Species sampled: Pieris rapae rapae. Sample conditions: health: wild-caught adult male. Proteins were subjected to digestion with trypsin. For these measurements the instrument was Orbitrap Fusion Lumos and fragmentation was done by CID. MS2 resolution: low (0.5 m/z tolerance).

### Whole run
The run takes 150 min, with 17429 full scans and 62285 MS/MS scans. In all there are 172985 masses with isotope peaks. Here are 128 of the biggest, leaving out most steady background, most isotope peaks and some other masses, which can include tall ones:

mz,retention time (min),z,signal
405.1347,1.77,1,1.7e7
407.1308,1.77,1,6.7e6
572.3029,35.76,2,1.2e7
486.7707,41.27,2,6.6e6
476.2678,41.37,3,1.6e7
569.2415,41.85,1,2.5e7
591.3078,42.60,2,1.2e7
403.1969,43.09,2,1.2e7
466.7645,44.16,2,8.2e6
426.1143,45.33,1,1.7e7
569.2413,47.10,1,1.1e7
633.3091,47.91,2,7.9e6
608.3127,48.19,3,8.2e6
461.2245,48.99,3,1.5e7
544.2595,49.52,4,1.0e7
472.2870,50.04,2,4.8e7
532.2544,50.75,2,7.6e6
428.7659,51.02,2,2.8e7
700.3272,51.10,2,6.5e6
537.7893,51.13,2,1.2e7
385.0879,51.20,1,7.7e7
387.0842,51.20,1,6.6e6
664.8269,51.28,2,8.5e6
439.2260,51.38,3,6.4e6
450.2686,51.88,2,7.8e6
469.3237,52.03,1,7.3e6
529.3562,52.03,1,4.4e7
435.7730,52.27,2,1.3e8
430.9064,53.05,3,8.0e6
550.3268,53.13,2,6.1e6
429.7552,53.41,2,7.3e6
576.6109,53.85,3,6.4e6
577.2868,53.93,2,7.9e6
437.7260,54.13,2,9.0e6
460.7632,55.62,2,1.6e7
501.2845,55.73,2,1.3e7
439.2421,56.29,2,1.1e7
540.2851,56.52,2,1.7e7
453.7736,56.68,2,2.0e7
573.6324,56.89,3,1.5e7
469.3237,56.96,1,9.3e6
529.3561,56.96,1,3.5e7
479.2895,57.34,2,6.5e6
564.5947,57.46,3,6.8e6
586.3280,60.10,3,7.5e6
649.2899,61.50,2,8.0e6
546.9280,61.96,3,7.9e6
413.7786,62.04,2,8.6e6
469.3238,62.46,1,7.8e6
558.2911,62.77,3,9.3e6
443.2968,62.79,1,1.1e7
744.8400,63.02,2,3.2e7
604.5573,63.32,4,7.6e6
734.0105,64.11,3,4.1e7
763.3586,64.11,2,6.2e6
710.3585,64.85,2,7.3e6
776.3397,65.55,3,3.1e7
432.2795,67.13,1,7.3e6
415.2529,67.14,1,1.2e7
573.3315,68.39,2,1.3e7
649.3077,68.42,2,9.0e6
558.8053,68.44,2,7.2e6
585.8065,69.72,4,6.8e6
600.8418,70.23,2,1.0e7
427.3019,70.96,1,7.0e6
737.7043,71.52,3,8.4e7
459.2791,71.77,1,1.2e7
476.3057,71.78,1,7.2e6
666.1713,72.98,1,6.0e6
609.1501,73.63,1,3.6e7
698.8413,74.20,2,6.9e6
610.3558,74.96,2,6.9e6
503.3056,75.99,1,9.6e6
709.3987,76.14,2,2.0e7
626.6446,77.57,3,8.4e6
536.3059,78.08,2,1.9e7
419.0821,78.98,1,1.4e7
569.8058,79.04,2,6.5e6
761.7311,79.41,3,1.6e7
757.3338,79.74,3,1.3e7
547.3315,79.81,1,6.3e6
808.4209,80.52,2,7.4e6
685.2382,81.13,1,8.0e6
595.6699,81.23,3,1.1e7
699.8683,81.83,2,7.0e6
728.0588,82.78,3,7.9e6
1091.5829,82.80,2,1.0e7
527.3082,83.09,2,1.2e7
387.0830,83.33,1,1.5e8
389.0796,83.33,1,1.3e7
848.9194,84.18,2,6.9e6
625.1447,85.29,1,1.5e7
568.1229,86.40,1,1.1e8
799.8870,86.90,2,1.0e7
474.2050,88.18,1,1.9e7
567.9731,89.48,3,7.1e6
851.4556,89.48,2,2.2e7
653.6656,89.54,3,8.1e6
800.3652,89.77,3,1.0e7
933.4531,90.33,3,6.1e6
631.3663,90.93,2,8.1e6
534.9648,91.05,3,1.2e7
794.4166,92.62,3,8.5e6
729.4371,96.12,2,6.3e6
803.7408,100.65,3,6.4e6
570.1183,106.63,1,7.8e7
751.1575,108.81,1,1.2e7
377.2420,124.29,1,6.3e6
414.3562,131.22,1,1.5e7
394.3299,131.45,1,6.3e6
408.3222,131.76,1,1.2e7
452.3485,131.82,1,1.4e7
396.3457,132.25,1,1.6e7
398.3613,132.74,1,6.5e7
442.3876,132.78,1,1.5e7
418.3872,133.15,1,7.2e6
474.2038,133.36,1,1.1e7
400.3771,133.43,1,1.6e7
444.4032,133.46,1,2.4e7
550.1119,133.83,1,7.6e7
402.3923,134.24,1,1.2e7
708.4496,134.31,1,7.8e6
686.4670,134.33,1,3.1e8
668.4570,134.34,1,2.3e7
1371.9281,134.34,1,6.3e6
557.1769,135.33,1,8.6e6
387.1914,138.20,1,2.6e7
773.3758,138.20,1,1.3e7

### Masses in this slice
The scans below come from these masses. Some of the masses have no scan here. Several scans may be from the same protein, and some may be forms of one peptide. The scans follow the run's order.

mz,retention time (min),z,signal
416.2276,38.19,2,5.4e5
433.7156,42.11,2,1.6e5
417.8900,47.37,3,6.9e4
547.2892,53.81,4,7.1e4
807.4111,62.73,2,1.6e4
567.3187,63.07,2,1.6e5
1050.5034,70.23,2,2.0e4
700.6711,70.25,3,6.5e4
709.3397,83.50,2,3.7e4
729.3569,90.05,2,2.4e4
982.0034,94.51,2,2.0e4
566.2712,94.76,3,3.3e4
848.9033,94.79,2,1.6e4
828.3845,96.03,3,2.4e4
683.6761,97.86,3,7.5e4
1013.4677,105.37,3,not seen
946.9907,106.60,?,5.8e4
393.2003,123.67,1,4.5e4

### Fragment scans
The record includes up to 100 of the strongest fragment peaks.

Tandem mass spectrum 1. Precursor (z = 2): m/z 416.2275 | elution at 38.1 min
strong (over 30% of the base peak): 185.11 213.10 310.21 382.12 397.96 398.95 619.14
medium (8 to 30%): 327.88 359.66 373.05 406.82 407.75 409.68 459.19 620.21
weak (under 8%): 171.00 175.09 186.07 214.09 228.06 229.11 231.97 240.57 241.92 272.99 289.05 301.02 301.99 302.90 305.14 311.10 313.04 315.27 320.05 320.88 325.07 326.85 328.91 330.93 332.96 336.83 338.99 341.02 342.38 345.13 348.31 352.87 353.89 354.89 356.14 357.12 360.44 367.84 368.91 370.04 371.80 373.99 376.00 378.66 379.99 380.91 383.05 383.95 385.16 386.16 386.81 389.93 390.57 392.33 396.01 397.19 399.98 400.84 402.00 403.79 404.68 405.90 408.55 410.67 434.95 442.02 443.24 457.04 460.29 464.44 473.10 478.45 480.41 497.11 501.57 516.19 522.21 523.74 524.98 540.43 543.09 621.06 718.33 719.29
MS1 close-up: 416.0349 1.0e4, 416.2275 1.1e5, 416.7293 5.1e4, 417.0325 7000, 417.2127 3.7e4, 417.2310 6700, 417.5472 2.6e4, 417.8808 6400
Peptide: IVC(+57.02)GLNR (0.90)
Protein: Uncharacterized protein (PMACD_LOCUS12861, A0A821W3F9, Pieris macdunnoughi)
Peak identities: a2 (185.11), b2 (213.10), y2 (289.05), y5²⁺ (310.21), y6²⁺ (359.66), b3 (373.05), b3 isotope (373.99), parent-H2O²⁺ (406.82), y4 (459.19), y4 isotope (460.29), y5 (619.14), y5 isotope (620.21), y6 (718.33), y6 isotope (719.29)

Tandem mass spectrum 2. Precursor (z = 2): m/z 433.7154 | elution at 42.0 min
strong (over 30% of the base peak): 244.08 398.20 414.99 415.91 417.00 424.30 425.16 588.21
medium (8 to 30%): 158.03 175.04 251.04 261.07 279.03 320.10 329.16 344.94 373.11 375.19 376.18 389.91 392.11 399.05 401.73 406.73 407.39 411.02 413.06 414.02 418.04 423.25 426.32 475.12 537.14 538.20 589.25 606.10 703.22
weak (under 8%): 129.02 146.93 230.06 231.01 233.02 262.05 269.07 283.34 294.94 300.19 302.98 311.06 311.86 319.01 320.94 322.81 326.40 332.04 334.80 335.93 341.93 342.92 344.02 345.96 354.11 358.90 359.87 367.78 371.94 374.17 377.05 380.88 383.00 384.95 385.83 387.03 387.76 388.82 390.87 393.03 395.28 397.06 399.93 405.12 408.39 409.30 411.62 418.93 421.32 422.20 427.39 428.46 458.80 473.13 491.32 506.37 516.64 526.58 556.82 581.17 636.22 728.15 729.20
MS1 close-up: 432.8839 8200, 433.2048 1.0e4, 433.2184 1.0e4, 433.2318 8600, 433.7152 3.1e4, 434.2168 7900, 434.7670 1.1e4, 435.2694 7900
Peptide: YDIVDNK (0.90)
Protein: Uncharacterized protein (PMACD_LOCUS12861, A0A821W3F9, Pieris macdunnoughi)
Peak identities: y2-NH3 (244.08), a2 (251.04), y2 or b2-H2O (261.07), b2 (279.03), y3 (376.18), y3 isotope (377.05), b3 (392.11), parent-H2O²⁺ (424.30), b4-H2O (473.13), y4 (475.12), b4 (491.32), y5 (588.21), y5 isotope (589.25), b5 (606.10), y6 or b6-NH3 (703.22)

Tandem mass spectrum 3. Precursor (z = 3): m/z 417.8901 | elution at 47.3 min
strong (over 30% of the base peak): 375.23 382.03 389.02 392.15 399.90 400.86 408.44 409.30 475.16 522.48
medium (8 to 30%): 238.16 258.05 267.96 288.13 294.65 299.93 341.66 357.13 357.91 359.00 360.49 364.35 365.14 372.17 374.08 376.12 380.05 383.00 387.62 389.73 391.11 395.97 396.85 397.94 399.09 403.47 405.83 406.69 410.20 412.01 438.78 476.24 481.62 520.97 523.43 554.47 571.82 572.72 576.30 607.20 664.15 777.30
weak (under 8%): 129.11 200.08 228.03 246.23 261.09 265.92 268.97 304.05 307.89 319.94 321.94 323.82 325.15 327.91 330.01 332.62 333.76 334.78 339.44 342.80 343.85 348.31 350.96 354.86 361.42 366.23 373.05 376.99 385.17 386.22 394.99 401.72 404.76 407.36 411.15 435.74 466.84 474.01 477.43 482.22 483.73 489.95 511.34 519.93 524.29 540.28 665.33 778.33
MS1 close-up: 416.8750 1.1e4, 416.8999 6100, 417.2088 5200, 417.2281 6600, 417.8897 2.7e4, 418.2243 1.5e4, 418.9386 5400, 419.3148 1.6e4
Relative to scan 2, the neutral mass is about 385.23 Da heavier. Shared peaks include that scan's y4. Shifted by that mass: scan 2's b2 to 664.15 (b6 here), b3 to 777.30 (b7 here).
Peptide: GSLKYDIVDNK (0.80)
Protein: Uncharacterized protein (PMACD_LOCUS12861, A0A821W3F9, Pieris macdunnoughi), if the peptide is right
Peak identities: b3 (258.05), y2 (261.09), y5²⁺ (294.65), b7²⁺ (389.02), parent-H2O³⁺ (412.01), b8²⁺ (438.78), y4 (475.16), y4 isotope (476.24), y9²⁺ (554.47), b6 (664.15), b6 isotope (665.33), b7 (777.30), b7 isotope (778.33)

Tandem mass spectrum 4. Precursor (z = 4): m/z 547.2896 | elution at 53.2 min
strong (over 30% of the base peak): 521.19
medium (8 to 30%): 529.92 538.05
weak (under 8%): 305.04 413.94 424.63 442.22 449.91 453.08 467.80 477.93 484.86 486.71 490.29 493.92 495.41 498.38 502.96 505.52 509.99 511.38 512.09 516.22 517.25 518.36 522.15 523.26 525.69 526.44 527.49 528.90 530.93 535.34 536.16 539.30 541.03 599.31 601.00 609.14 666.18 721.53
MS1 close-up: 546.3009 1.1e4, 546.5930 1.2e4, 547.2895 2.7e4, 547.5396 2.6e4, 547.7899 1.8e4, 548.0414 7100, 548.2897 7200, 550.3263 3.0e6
Peptide: none found

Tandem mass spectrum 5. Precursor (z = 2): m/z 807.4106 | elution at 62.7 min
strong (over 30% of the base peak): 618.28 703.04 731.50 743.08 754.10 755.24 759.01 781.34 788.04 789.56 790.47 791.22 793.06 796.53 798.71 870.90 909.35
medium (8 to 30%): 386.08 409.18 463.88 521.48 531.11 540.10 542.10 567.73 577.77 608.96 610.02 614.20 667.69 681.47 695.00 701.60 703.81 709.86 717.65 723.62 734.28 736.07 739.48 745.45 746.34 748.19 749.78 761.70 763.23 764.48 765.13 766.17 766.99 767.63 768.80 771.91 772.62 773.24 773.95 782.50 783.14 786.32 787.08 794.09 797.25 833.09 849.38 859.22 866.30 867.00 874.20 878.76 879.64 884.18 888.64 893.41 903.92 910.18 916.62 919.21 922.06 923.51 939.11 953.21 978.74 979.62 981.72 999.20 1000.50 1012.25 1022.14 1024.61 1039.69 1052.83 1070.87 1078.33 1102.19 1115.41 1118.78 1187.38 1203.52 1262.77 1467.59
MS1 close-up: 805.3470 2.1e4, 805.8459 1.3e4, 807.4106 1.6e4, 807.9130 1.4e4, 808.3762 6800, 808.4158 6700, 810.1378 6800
Peptide: IISLDYQYSQQQK (0.90)
Protein: Uncharacterized protein (PIBRA_LOCUS5578, A0A9P0TIA0, Pieris brassicae)
Peak identities: b4-H2O (409.18), y4 (531.11), b5 (542.10), y5 (618.28), y6 (781.34), y6 isotope (782.50), parent-H2O²⁺ (798.71), y7 (909.35), y7 isotope (910.18), y9 (1187.38), b12 (1467.59)

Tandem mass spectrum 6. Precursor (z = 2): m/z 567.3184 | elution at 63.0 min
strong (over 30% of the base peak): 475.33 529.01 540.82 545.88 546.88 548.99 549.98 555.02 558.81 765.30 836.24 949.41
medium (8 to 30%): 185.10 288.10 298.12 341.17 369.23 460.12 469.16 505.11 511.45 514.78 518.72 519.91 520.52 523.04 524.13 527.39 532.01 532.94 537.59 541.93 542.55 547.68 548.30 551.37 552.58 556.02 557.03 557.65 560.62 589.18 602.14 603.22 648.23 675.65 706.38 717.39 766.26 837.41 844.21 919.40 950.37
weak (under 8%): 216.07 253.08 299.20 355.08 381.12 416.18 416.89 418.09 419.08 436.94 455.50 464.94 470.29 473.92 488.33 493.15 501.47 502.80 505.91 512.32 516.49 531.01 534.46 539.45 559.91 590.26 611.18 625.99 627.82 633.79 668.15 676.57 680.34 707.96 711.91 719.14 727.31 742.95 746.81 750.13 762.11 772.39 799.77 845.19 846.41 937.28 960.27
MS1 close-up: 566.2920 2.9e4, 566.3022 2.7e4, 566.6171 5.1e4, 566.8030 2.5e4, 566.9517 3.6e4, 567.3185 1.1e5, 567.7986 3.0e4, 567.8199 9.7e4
Peptide: AILAYNEALR (0.99)
Protein: Tetratricopeptide repeat protein 25 (PIBRA_LOCUS812, A0A9P0SRU1, Pieris brassicae)
Peak identities: b2 (185.10), y2 (288.10), b3 (298.12), a4 or y3-H2O (341.17), b4 (369.23), y8²⁺ (475.33), y4 (488.33), y9²⁺ or b5 (532.01), y5 (602.14), y5 isotope (603.22), y6 (765.30), y6 isotope (766.26), y7 (836.24), y7 isotope (837.41), y8 (949.41), y8 isotope (950.37)

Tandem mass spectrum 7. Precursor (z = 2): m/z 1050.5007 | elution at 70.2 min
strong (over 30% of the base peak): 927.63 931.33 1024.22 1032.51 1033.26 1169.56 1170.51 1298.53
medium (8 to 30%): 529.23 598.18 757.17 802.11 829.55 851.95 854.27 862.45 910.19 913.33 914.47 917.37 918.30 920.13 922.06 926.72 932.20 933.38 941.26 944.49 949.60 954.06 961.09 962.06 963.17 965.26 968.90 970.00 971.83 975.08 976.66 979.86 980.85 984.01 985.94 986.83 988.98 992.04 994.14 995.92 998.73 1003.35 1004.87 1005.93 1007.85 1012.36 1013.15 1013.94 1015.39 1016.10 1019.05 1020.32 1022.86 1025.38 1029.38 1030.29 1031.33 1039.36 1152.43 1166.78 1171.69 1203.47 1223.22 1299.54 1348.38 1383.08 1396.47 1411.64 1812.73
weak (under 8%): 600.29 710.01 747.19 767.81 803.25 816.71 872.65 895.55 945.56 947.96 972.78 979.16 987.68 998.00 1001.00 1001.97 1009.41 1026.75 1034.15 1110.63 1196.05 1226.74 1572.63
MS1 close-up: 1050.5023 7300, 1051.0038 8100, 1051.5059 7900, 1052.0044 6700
Peptide: DAAC(+57.02)AAELEPENQTALQIR (0.90)
Protein: Tetratricopeptide repeat protein 25 (PIBRA_LOCUS812, A0A9P0SRU1, Pieris brassicae)
Peak identities: y4 (529.23), y5 (600.29), b8 (802.11), b8 isotope (803.25), y16²⁺ (922.06), b9 (931.33), b9 isotope (932.20), y10 (1169.56), y10 isotope (1170.51), y11 (1298.53), y11 isotope (1299.54), y12 (1411.64), b17 (1812.73)

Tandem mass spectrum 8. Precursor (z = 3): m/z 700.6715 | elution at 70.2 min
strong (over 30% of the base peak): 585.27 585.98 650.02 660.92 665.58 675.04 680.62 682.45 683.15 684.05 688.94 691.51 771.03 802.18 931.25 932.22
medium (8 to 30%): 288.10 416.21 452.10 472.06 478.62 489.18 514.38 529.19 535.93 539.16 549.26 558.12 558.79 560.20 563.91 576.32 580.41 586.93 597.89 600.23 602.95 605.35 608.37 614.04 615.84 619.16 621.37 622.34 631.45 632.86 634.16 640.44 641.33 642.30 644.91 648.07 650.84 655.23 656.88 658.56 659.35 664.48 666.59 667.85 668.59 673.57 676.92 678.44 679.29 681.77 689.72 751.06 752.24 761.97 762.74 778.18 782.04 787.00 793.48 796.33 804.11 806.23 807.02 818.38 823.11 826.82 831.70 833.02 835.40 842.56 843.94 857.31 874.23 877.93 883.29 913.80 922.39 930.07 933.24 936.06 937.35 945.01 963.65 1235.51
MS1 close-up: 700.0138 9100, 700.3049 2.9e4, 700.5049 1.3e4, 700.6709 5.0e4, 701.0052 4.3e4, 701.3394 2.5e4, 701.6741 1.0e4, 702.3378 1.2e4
The same neutral mass as scan 7, in a different charge state and at about the same time. The peaks in common include scan 7's b8, b9, y4 and y5.
Peptide: DAAC(+57.02)AAELEPENQTALQIR (0.99)
Protein: Tetratricopeptide repeat protein 25 (PIBRA_LOCUS812, A0A9P0SRU1, Pieris brassicae)
Peak identities: y2 (288.10), y3 (416.21), b5 (489.18), y4 (529.19), b6 (560.20), y10²⁺ (585.27), y5 (600.23), y11²⁺ (650.02), b7 (688.94), b13-H2O²⁺ (691.51), y13²⁺ (771.03), b8 (802.18), y14²⁺ (806.23), b9 (931.25), b9 isotope (932.22)

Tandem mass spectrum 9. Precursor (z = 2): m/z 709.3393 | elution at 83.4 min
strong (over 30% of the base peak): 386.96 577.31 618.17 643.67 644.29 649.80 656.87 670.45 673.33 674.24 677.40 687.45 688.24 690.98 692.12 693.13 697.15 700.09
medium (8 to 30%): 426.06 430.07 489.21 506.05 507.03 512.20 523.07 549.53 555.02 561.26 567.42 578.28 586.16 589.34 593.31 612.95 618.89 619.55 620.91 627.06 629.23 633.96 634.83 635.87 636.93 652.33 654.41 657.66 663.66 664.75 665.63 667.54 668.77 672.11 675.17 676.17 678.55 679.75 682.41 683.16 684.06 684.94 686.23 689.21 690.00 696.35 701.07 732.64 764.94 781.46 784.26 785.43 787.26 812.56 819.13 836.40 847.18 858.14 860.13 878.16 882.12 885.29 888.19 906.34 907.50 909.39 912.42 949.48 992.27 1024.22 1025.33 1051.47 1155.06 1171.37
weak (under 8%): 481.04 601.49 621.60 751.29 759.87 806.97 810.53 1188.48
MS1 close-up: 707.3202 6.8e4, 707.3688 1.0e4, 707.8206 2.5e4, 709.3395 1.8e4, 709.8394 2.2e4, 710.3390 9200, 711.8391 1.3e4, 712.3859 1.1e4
Peptide: TQHPLGFQDFDI (0.99)
Protein: Tetratricopeptide repeat protein 25 (PIBRA_LOCUS812, A0A9P0SRU1, Pieris brassicae)
Peak identities: b5 (577.31), b5 isotope (578.28), parent-H2O²⁺ (700.09), b7 (781.46), y6 (784.26), b8 (909.39), y9 (1051.47), y10 (1188.48)

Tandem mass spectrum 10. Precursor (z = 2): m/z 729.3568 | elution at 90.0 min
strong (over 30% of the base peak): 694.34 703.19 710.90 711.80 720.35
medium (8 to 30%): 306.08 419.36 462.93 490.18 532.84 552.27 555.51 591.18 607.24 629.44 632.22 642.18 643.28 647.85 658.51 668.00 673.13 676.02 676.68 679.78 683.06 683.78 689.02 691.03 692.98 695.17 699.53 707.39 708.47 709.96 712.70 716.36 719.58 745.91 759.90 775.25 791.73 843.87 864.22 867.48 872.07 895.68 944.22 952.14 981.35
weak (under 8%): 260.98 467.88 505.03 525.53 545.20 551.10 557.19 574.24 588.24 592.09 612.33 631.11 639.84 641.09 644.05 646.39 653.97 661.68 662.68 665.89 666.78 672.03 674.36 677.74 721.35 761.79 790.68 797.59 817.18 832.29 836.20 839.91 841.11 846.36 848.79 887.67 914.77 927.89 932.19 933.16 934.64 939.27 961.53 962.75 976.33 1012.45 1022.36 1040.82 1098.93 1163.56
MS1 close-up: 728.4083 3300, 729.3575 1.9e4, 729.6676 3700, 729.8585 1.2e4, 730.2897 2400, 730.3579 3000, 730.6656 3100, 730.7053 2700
Peptide: LSFENFETAIMR (0.99)
Protein: EF-hand domain-containing protein (PIBRA_LOCUS10415, A0A9P0TM21, Pieris brassicae)
Peak identities: y2 (306.08), y3 (419.36), y4 (490.18), b5 or y5 (591.18), y10²⁺ (629.44), y11²⁺ (673.13), y7 or b7 (867.48), y8 (981.35)

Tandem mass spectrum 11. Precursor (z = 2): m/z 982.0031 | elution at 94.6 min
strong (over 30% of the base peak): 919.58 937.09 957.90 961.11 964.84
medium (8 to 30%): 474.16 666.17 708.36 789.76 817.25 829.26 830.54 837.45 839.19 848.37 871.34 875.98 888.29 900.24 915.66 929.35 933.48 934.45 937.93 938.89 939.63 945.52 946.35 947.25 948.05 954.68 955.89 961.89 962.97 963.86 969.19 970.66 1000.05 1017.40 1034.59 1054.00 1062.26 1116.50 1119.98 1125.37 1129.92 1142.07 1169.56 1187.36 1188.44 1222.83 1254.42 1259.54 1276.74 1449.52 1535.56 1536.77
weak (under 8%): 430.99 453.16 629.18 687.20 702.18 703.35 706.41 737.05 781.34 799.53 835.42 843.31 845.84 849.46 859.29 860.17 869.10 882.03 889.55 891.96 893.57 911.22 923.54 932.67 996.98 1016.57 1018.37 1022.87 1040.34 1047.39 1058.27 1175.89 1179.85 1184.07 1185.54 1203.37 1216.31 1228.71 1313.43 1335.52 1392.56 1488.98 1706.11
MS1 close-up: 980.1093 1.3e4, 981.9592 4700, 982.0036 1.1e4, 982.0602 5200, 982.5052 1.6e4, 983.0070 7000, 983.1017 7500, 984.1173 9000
Peptide: ISNLSNFAVEADLDDLVK (0.90)
Protein: Eukaryotic translation initiation factor 3 subunit G (PIBRA_LOCUS3660, A0A9P0T9T3, Pieris brassicae)
Peak identities: y4 (474.16), b6 (629.18), y6 (702.18), y7 (817.25), b8-H2O (829.26), y8-NH3 (871.34), y16²⁺ (882.03), y8 (888.29), b9-NH3 (929.35), y9 (1017.40), y9 isotope (1018.37), a10 (1047.39), b10-NH3 (1058.27), y10 (1116.50), y11-H2O (1169.56), y11 (1187.36), y11 isotope (1188.44), y14 (1535.56)

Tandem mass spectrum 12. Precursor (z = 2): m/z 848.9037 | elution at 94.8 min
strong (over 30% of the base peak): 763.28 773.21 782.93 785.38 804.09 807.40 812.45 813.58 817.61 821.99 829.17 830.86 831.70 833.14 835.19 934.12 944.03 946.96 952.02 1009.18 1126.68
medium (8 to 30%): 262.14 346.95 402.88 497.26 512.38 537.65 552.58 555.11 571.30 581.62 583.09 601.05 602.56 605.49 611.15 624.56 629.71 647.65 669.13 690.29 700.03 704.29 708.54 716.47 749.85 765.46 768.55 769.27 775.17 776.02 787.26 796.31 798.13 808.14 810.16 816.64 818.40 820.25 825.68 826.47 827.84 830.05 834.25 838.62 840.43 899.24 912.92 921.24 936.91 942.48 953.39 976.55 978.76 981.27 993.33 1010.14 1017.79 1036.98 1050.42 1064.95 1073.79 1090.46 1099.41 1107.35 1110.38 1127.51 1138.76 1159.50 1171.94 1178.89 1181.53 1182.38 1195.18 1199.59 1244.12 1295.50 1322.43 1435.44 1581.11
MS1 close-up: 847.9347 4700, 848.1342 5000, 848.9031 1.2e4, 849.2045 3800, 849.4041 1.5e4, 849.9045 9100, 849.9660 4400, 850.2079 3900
Peptide: C(+57.02)LEIAEFAMEQISR (0.90)
Protein: Tetratricopeptide repeat protein 25 (PIBRA_LOCUS812, A0A9P0SRU1, Pieris brassicae)
Peak identities: y2 (262.14), b6 (716.47), y6 (763.28), y9 (1110.38), y10 (1181.53), y10 isotope (1182.38), b11 (1322.43)

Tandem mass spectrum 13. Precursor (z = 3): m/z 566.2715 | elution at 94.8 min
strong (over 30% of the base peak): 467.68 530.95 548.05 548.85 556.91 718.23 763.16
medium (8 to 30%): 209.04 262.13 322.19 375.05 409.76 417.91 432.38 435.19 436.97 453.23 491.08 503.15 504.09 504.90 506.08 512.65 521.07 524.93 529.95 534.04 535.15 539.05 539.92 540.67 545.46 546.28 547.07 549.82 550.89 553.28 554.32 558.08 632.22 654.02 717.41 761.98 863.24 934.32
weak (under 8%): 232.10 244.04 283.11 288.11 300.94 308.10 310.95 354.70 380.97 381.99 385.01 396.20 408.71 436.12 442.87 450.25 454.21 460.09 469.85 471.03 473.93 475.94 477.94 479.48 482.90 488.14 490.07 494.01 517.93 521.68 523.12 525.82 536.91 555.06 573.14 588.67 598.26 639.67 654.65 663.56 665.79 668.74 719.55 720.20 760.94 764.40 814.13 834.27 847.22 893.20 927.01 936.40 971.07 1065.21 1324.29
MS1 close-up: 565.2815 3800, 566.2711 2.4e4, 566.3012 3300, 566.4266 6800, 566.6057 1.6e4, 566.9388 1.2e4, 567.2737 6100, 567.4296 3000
Peptide: C(+57.02)LEIAEFAMEQISR (0.90)
Protein: Tetratricopeptide repeat protein 25 (PIBRA_LOCUS812, A0A9P0SRU1, Pieris brassicae)
Peak identities: y2-H2O (244.04), y2 (262.13), y3 or a3 (375.05), b3-H2O (385.01), y7²⁺ (417.91), b7²⁺ (432.38), b8²⁺ (467.68), y8²⁺ (491.08), y4 (503.15), y5 (632.22), b12²⁺ (718.23), b13²⁺ (761.98), y6 (763.16), y7 (834.27), b7 (863.24), b8 (934.32), b9 (1065.21)

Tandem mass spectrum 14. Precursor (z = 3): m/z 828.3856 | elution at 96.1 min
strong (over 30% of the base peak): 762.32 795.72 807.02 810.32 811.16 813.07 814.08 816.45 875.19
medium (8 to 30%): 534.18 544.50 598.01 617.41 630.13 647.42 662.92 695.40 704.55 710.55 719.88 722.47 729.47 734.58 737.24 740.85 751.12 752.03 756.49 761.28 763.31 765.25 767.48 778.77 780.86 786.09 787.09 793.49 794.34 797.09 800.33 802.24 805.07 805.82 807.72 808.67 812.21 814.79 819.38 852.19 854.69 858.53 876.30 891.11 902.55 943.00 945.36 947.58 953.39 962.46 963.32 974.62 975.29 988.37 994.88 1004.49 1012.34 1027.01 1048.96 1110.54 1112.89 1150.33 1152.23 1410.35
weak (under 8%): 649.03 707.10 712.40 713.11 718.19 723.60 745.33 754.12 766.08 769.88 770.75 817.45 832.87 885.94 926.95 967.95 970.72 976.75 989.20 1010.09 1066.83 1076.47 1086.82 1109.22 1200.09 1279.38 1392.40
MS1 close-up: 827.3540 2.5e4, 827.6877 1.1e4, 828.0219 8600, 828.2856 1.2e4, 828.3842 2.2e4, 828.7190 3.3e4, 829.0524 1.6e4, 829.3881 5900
Peptide: NC(+57.02)QGGIVEEYEEISLDIC(+57.02)LNK (0.99)
Protein: Uncharacterized protein (PMACD_LOCUS12861, A0A821W3F9, Pieris macdunnoughi)
Peak identities: y4 (534.18), b6 (630.13), y5 (647.42), y6-NH3 (745.33), b13²⁺ (761.28), y6 (762.32), y6 isotope (763.31), b14-H2O²⁺ (795.72), b14²⁺ or y13-NH3²⁺ (805.07), y13²⁺ (813.07), y8 (962.46), b10 (1150.33), b11 (1279.38)

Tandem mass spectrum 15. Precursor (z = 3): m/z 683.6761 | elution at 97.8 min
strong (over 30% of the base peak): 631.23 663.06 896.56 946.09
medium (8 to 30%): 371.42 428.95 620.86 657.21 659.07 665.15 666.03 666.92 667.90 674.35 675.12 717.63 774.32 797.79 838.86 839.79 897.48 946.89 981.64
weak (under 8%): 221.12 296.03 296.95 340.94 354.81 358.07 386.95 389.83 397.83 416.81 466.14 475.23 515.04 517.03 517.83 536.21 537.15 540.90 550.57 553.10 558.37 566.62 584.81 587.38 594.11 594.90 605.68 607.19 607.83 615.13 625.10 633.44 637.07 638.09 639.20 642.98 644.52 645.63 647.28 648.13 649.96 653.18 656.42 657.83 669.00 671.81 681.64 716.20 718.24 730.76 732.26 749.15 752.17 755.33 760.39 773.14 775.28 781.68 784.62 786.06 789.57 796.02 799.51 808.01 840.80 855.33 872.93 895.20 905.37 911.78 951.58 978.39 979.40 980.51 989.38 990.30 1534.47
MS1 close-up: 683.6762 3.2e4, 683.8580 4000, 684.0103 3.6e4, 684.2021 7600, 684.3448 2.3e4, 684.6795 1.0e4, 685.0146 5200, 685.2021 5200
Peptide: SAVDELFHATDFEDVILK (0.99)
Protein: Bacterial surface antigen (D15) domain-containing protein (PIBRA_LOCUS10334, A0A9P0XDC9, Pieris brassicae)
Peak identities: b10²⁺ (536.21), y5 (587.38), y16³⁺ (631.23), y11²⁺ (644.52), y12²⁺ (717.63), y13²⁺ (774.32), b15²⁺ or y14²⁺ (838.86), y15²⁺ (896.56), y16²⁺ (946.09), y8 (978.39), y17²⁺ (981.64)

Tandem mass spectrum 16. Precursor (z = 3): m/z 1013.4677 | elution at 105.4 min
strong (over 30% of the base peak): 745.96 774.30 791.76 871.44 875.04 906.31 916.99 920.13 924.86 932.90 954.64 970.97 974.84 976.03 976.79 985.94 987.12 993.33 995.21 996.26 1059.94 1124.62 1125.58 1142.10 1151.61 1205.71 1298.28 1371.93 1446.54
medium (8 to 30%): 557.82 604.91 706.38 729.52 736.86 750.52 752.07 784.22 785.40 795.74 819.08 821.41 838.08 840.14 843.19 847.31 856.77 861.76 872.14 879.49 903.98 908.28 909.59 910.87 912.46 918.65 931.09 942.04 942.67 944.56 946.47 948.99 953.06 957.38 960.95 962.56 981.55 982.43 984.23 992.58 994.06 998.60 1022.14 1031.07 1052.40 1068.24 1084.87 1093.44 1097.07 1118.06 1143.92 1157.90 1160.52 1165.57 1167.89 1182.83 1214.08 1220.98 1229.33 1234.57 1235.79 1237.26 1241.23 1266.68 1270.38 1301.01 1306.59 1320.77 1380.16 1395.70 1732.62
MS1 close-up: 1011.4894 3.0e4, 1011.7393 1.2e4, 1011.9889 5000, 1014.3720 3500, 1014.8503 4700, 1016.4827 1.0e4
Peptide: HESLTADEIEYLALFTDWTEN(+0.98)EDPAK (0.80); or HESLTADEIEYLALFTDWTENEDPAK as its M+1 isotope (0.10)
Protein: Uncharacterized protein (PIBRA_LOCUS5578, A0A9P0TIA0, Pieris brassicae)
Peak identities (best match): b13²⁺ (736.86), y13²⁺ (784.22), y7-H2O (785.40), y16²⁺ (957.38), b17²⁺ (974.84), y17²⁺ (1022.14), b18²⁺ (1068.24), b10 (1125.58), y10 (1205.71), y11 (1306.59), b25²⁺ (1446.54)

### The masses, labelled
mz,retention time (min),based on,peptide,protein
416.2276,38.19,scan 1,IVC(+57.02)GLNR,Uncharacterized protein (A0A821W3F9)
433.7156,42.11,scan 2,YDIVDNK,Uncharacterized protein (A0A821W3F9)
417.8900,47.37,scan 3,GSLKYDIVDNK (uncertain),"Uncharacterized protein (A0A821W3F9), if the peptide is right"
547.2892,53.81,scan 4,unknown,-
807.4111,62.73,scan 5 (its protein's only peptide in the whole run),IISLDYQYSQQQK,Uncharacterized protein (A0A9P0TIA0) (rests on one peptide)
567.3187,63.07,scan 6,AILAYNEALR,Tetratricopeptide repeat protein 25 (A0A9P0SRU1)
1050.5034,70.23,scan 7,DAAC(+57.02)AAELEPENQTALQIR,Tetratricopeptide repeat protein 25 (A0A9P0SRU1)
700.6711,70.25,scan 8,DAAC(+57.02)AAELEPENQTALQIR,Tetratricopeptide repeat protein 25 (A0A9P0SRU1)
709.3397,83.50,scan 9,TQHPLGFQDFDI,Tetratricopeptide repeat protein 25 (A0A9P0SRU1)
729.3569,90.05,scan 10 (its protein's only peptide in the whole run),LSFENFETAIMR,EF-hand domain-containing protein (A0A9P0TM21) (rests on one peptide)
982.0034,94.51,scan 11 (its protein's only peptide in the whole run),ISNLSNFAVEADLDDLVK,Eukaryotic translation initiation factor 3 subunit G (A0A9P0T9T3) (rests on one peptide)
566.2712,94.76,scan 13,C(+57.02)LEIAEFAMEQISR,Tetratricopeptide repeat protein 25 (A0A9P0SRU1)
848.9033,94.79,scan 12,C(+57.02)LEIAEFAMEQISR,Tetratricopeptide repeat protein 25 (A0A9P0SRU1)
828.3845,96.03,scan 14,NC(+57.02)QGGIVEEYEEISLDIC(+57.02)LNK,Uncharacterized protein (A0A821W3F9)
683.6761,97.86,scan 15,SAVDELFHATDFEDVILK,Bacterial surface antigen (D15) domain-containing protein (A0A9P0XDC9)
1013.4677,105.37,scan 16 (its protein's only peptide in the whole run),HESLTADEIEYLALFTDWTEN(+0.98)EDPAK (uncertain),Uncharacterized protein (A0A9P0TIA0) (rests on one peptide)
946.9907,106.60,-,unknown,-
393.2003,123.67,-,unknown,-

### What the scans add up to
- Scans 1, 2 and 14: 3 peptides of Uncharacterized protein (PMACD_LOCUS12861, A0A821W3F9, Pieris macdunnoughi). These scans cover residues 69-75, 104-110 and 157-177 of its 181 residues. Scan 3 may belong here too.
- Scans 5 and 16: 2 peptides of Uncharacterized protein (PIBRA_LOCUS5578, A0A9P0TIA0, Pieris brassicae). These scans cover residues 237-249 and 534-559 of its 566 residues.
- Scans 6, 7, 8, 9, 12 and 13: 4 peptides of Tetratricopeptide repeat protein 25 (PIBRA_LOCUS812, A0A9P0SRU1, Pieris brassicae). These scans cover residues 35-44, 72-90, 308-321 and 586-597 of its 597 residues.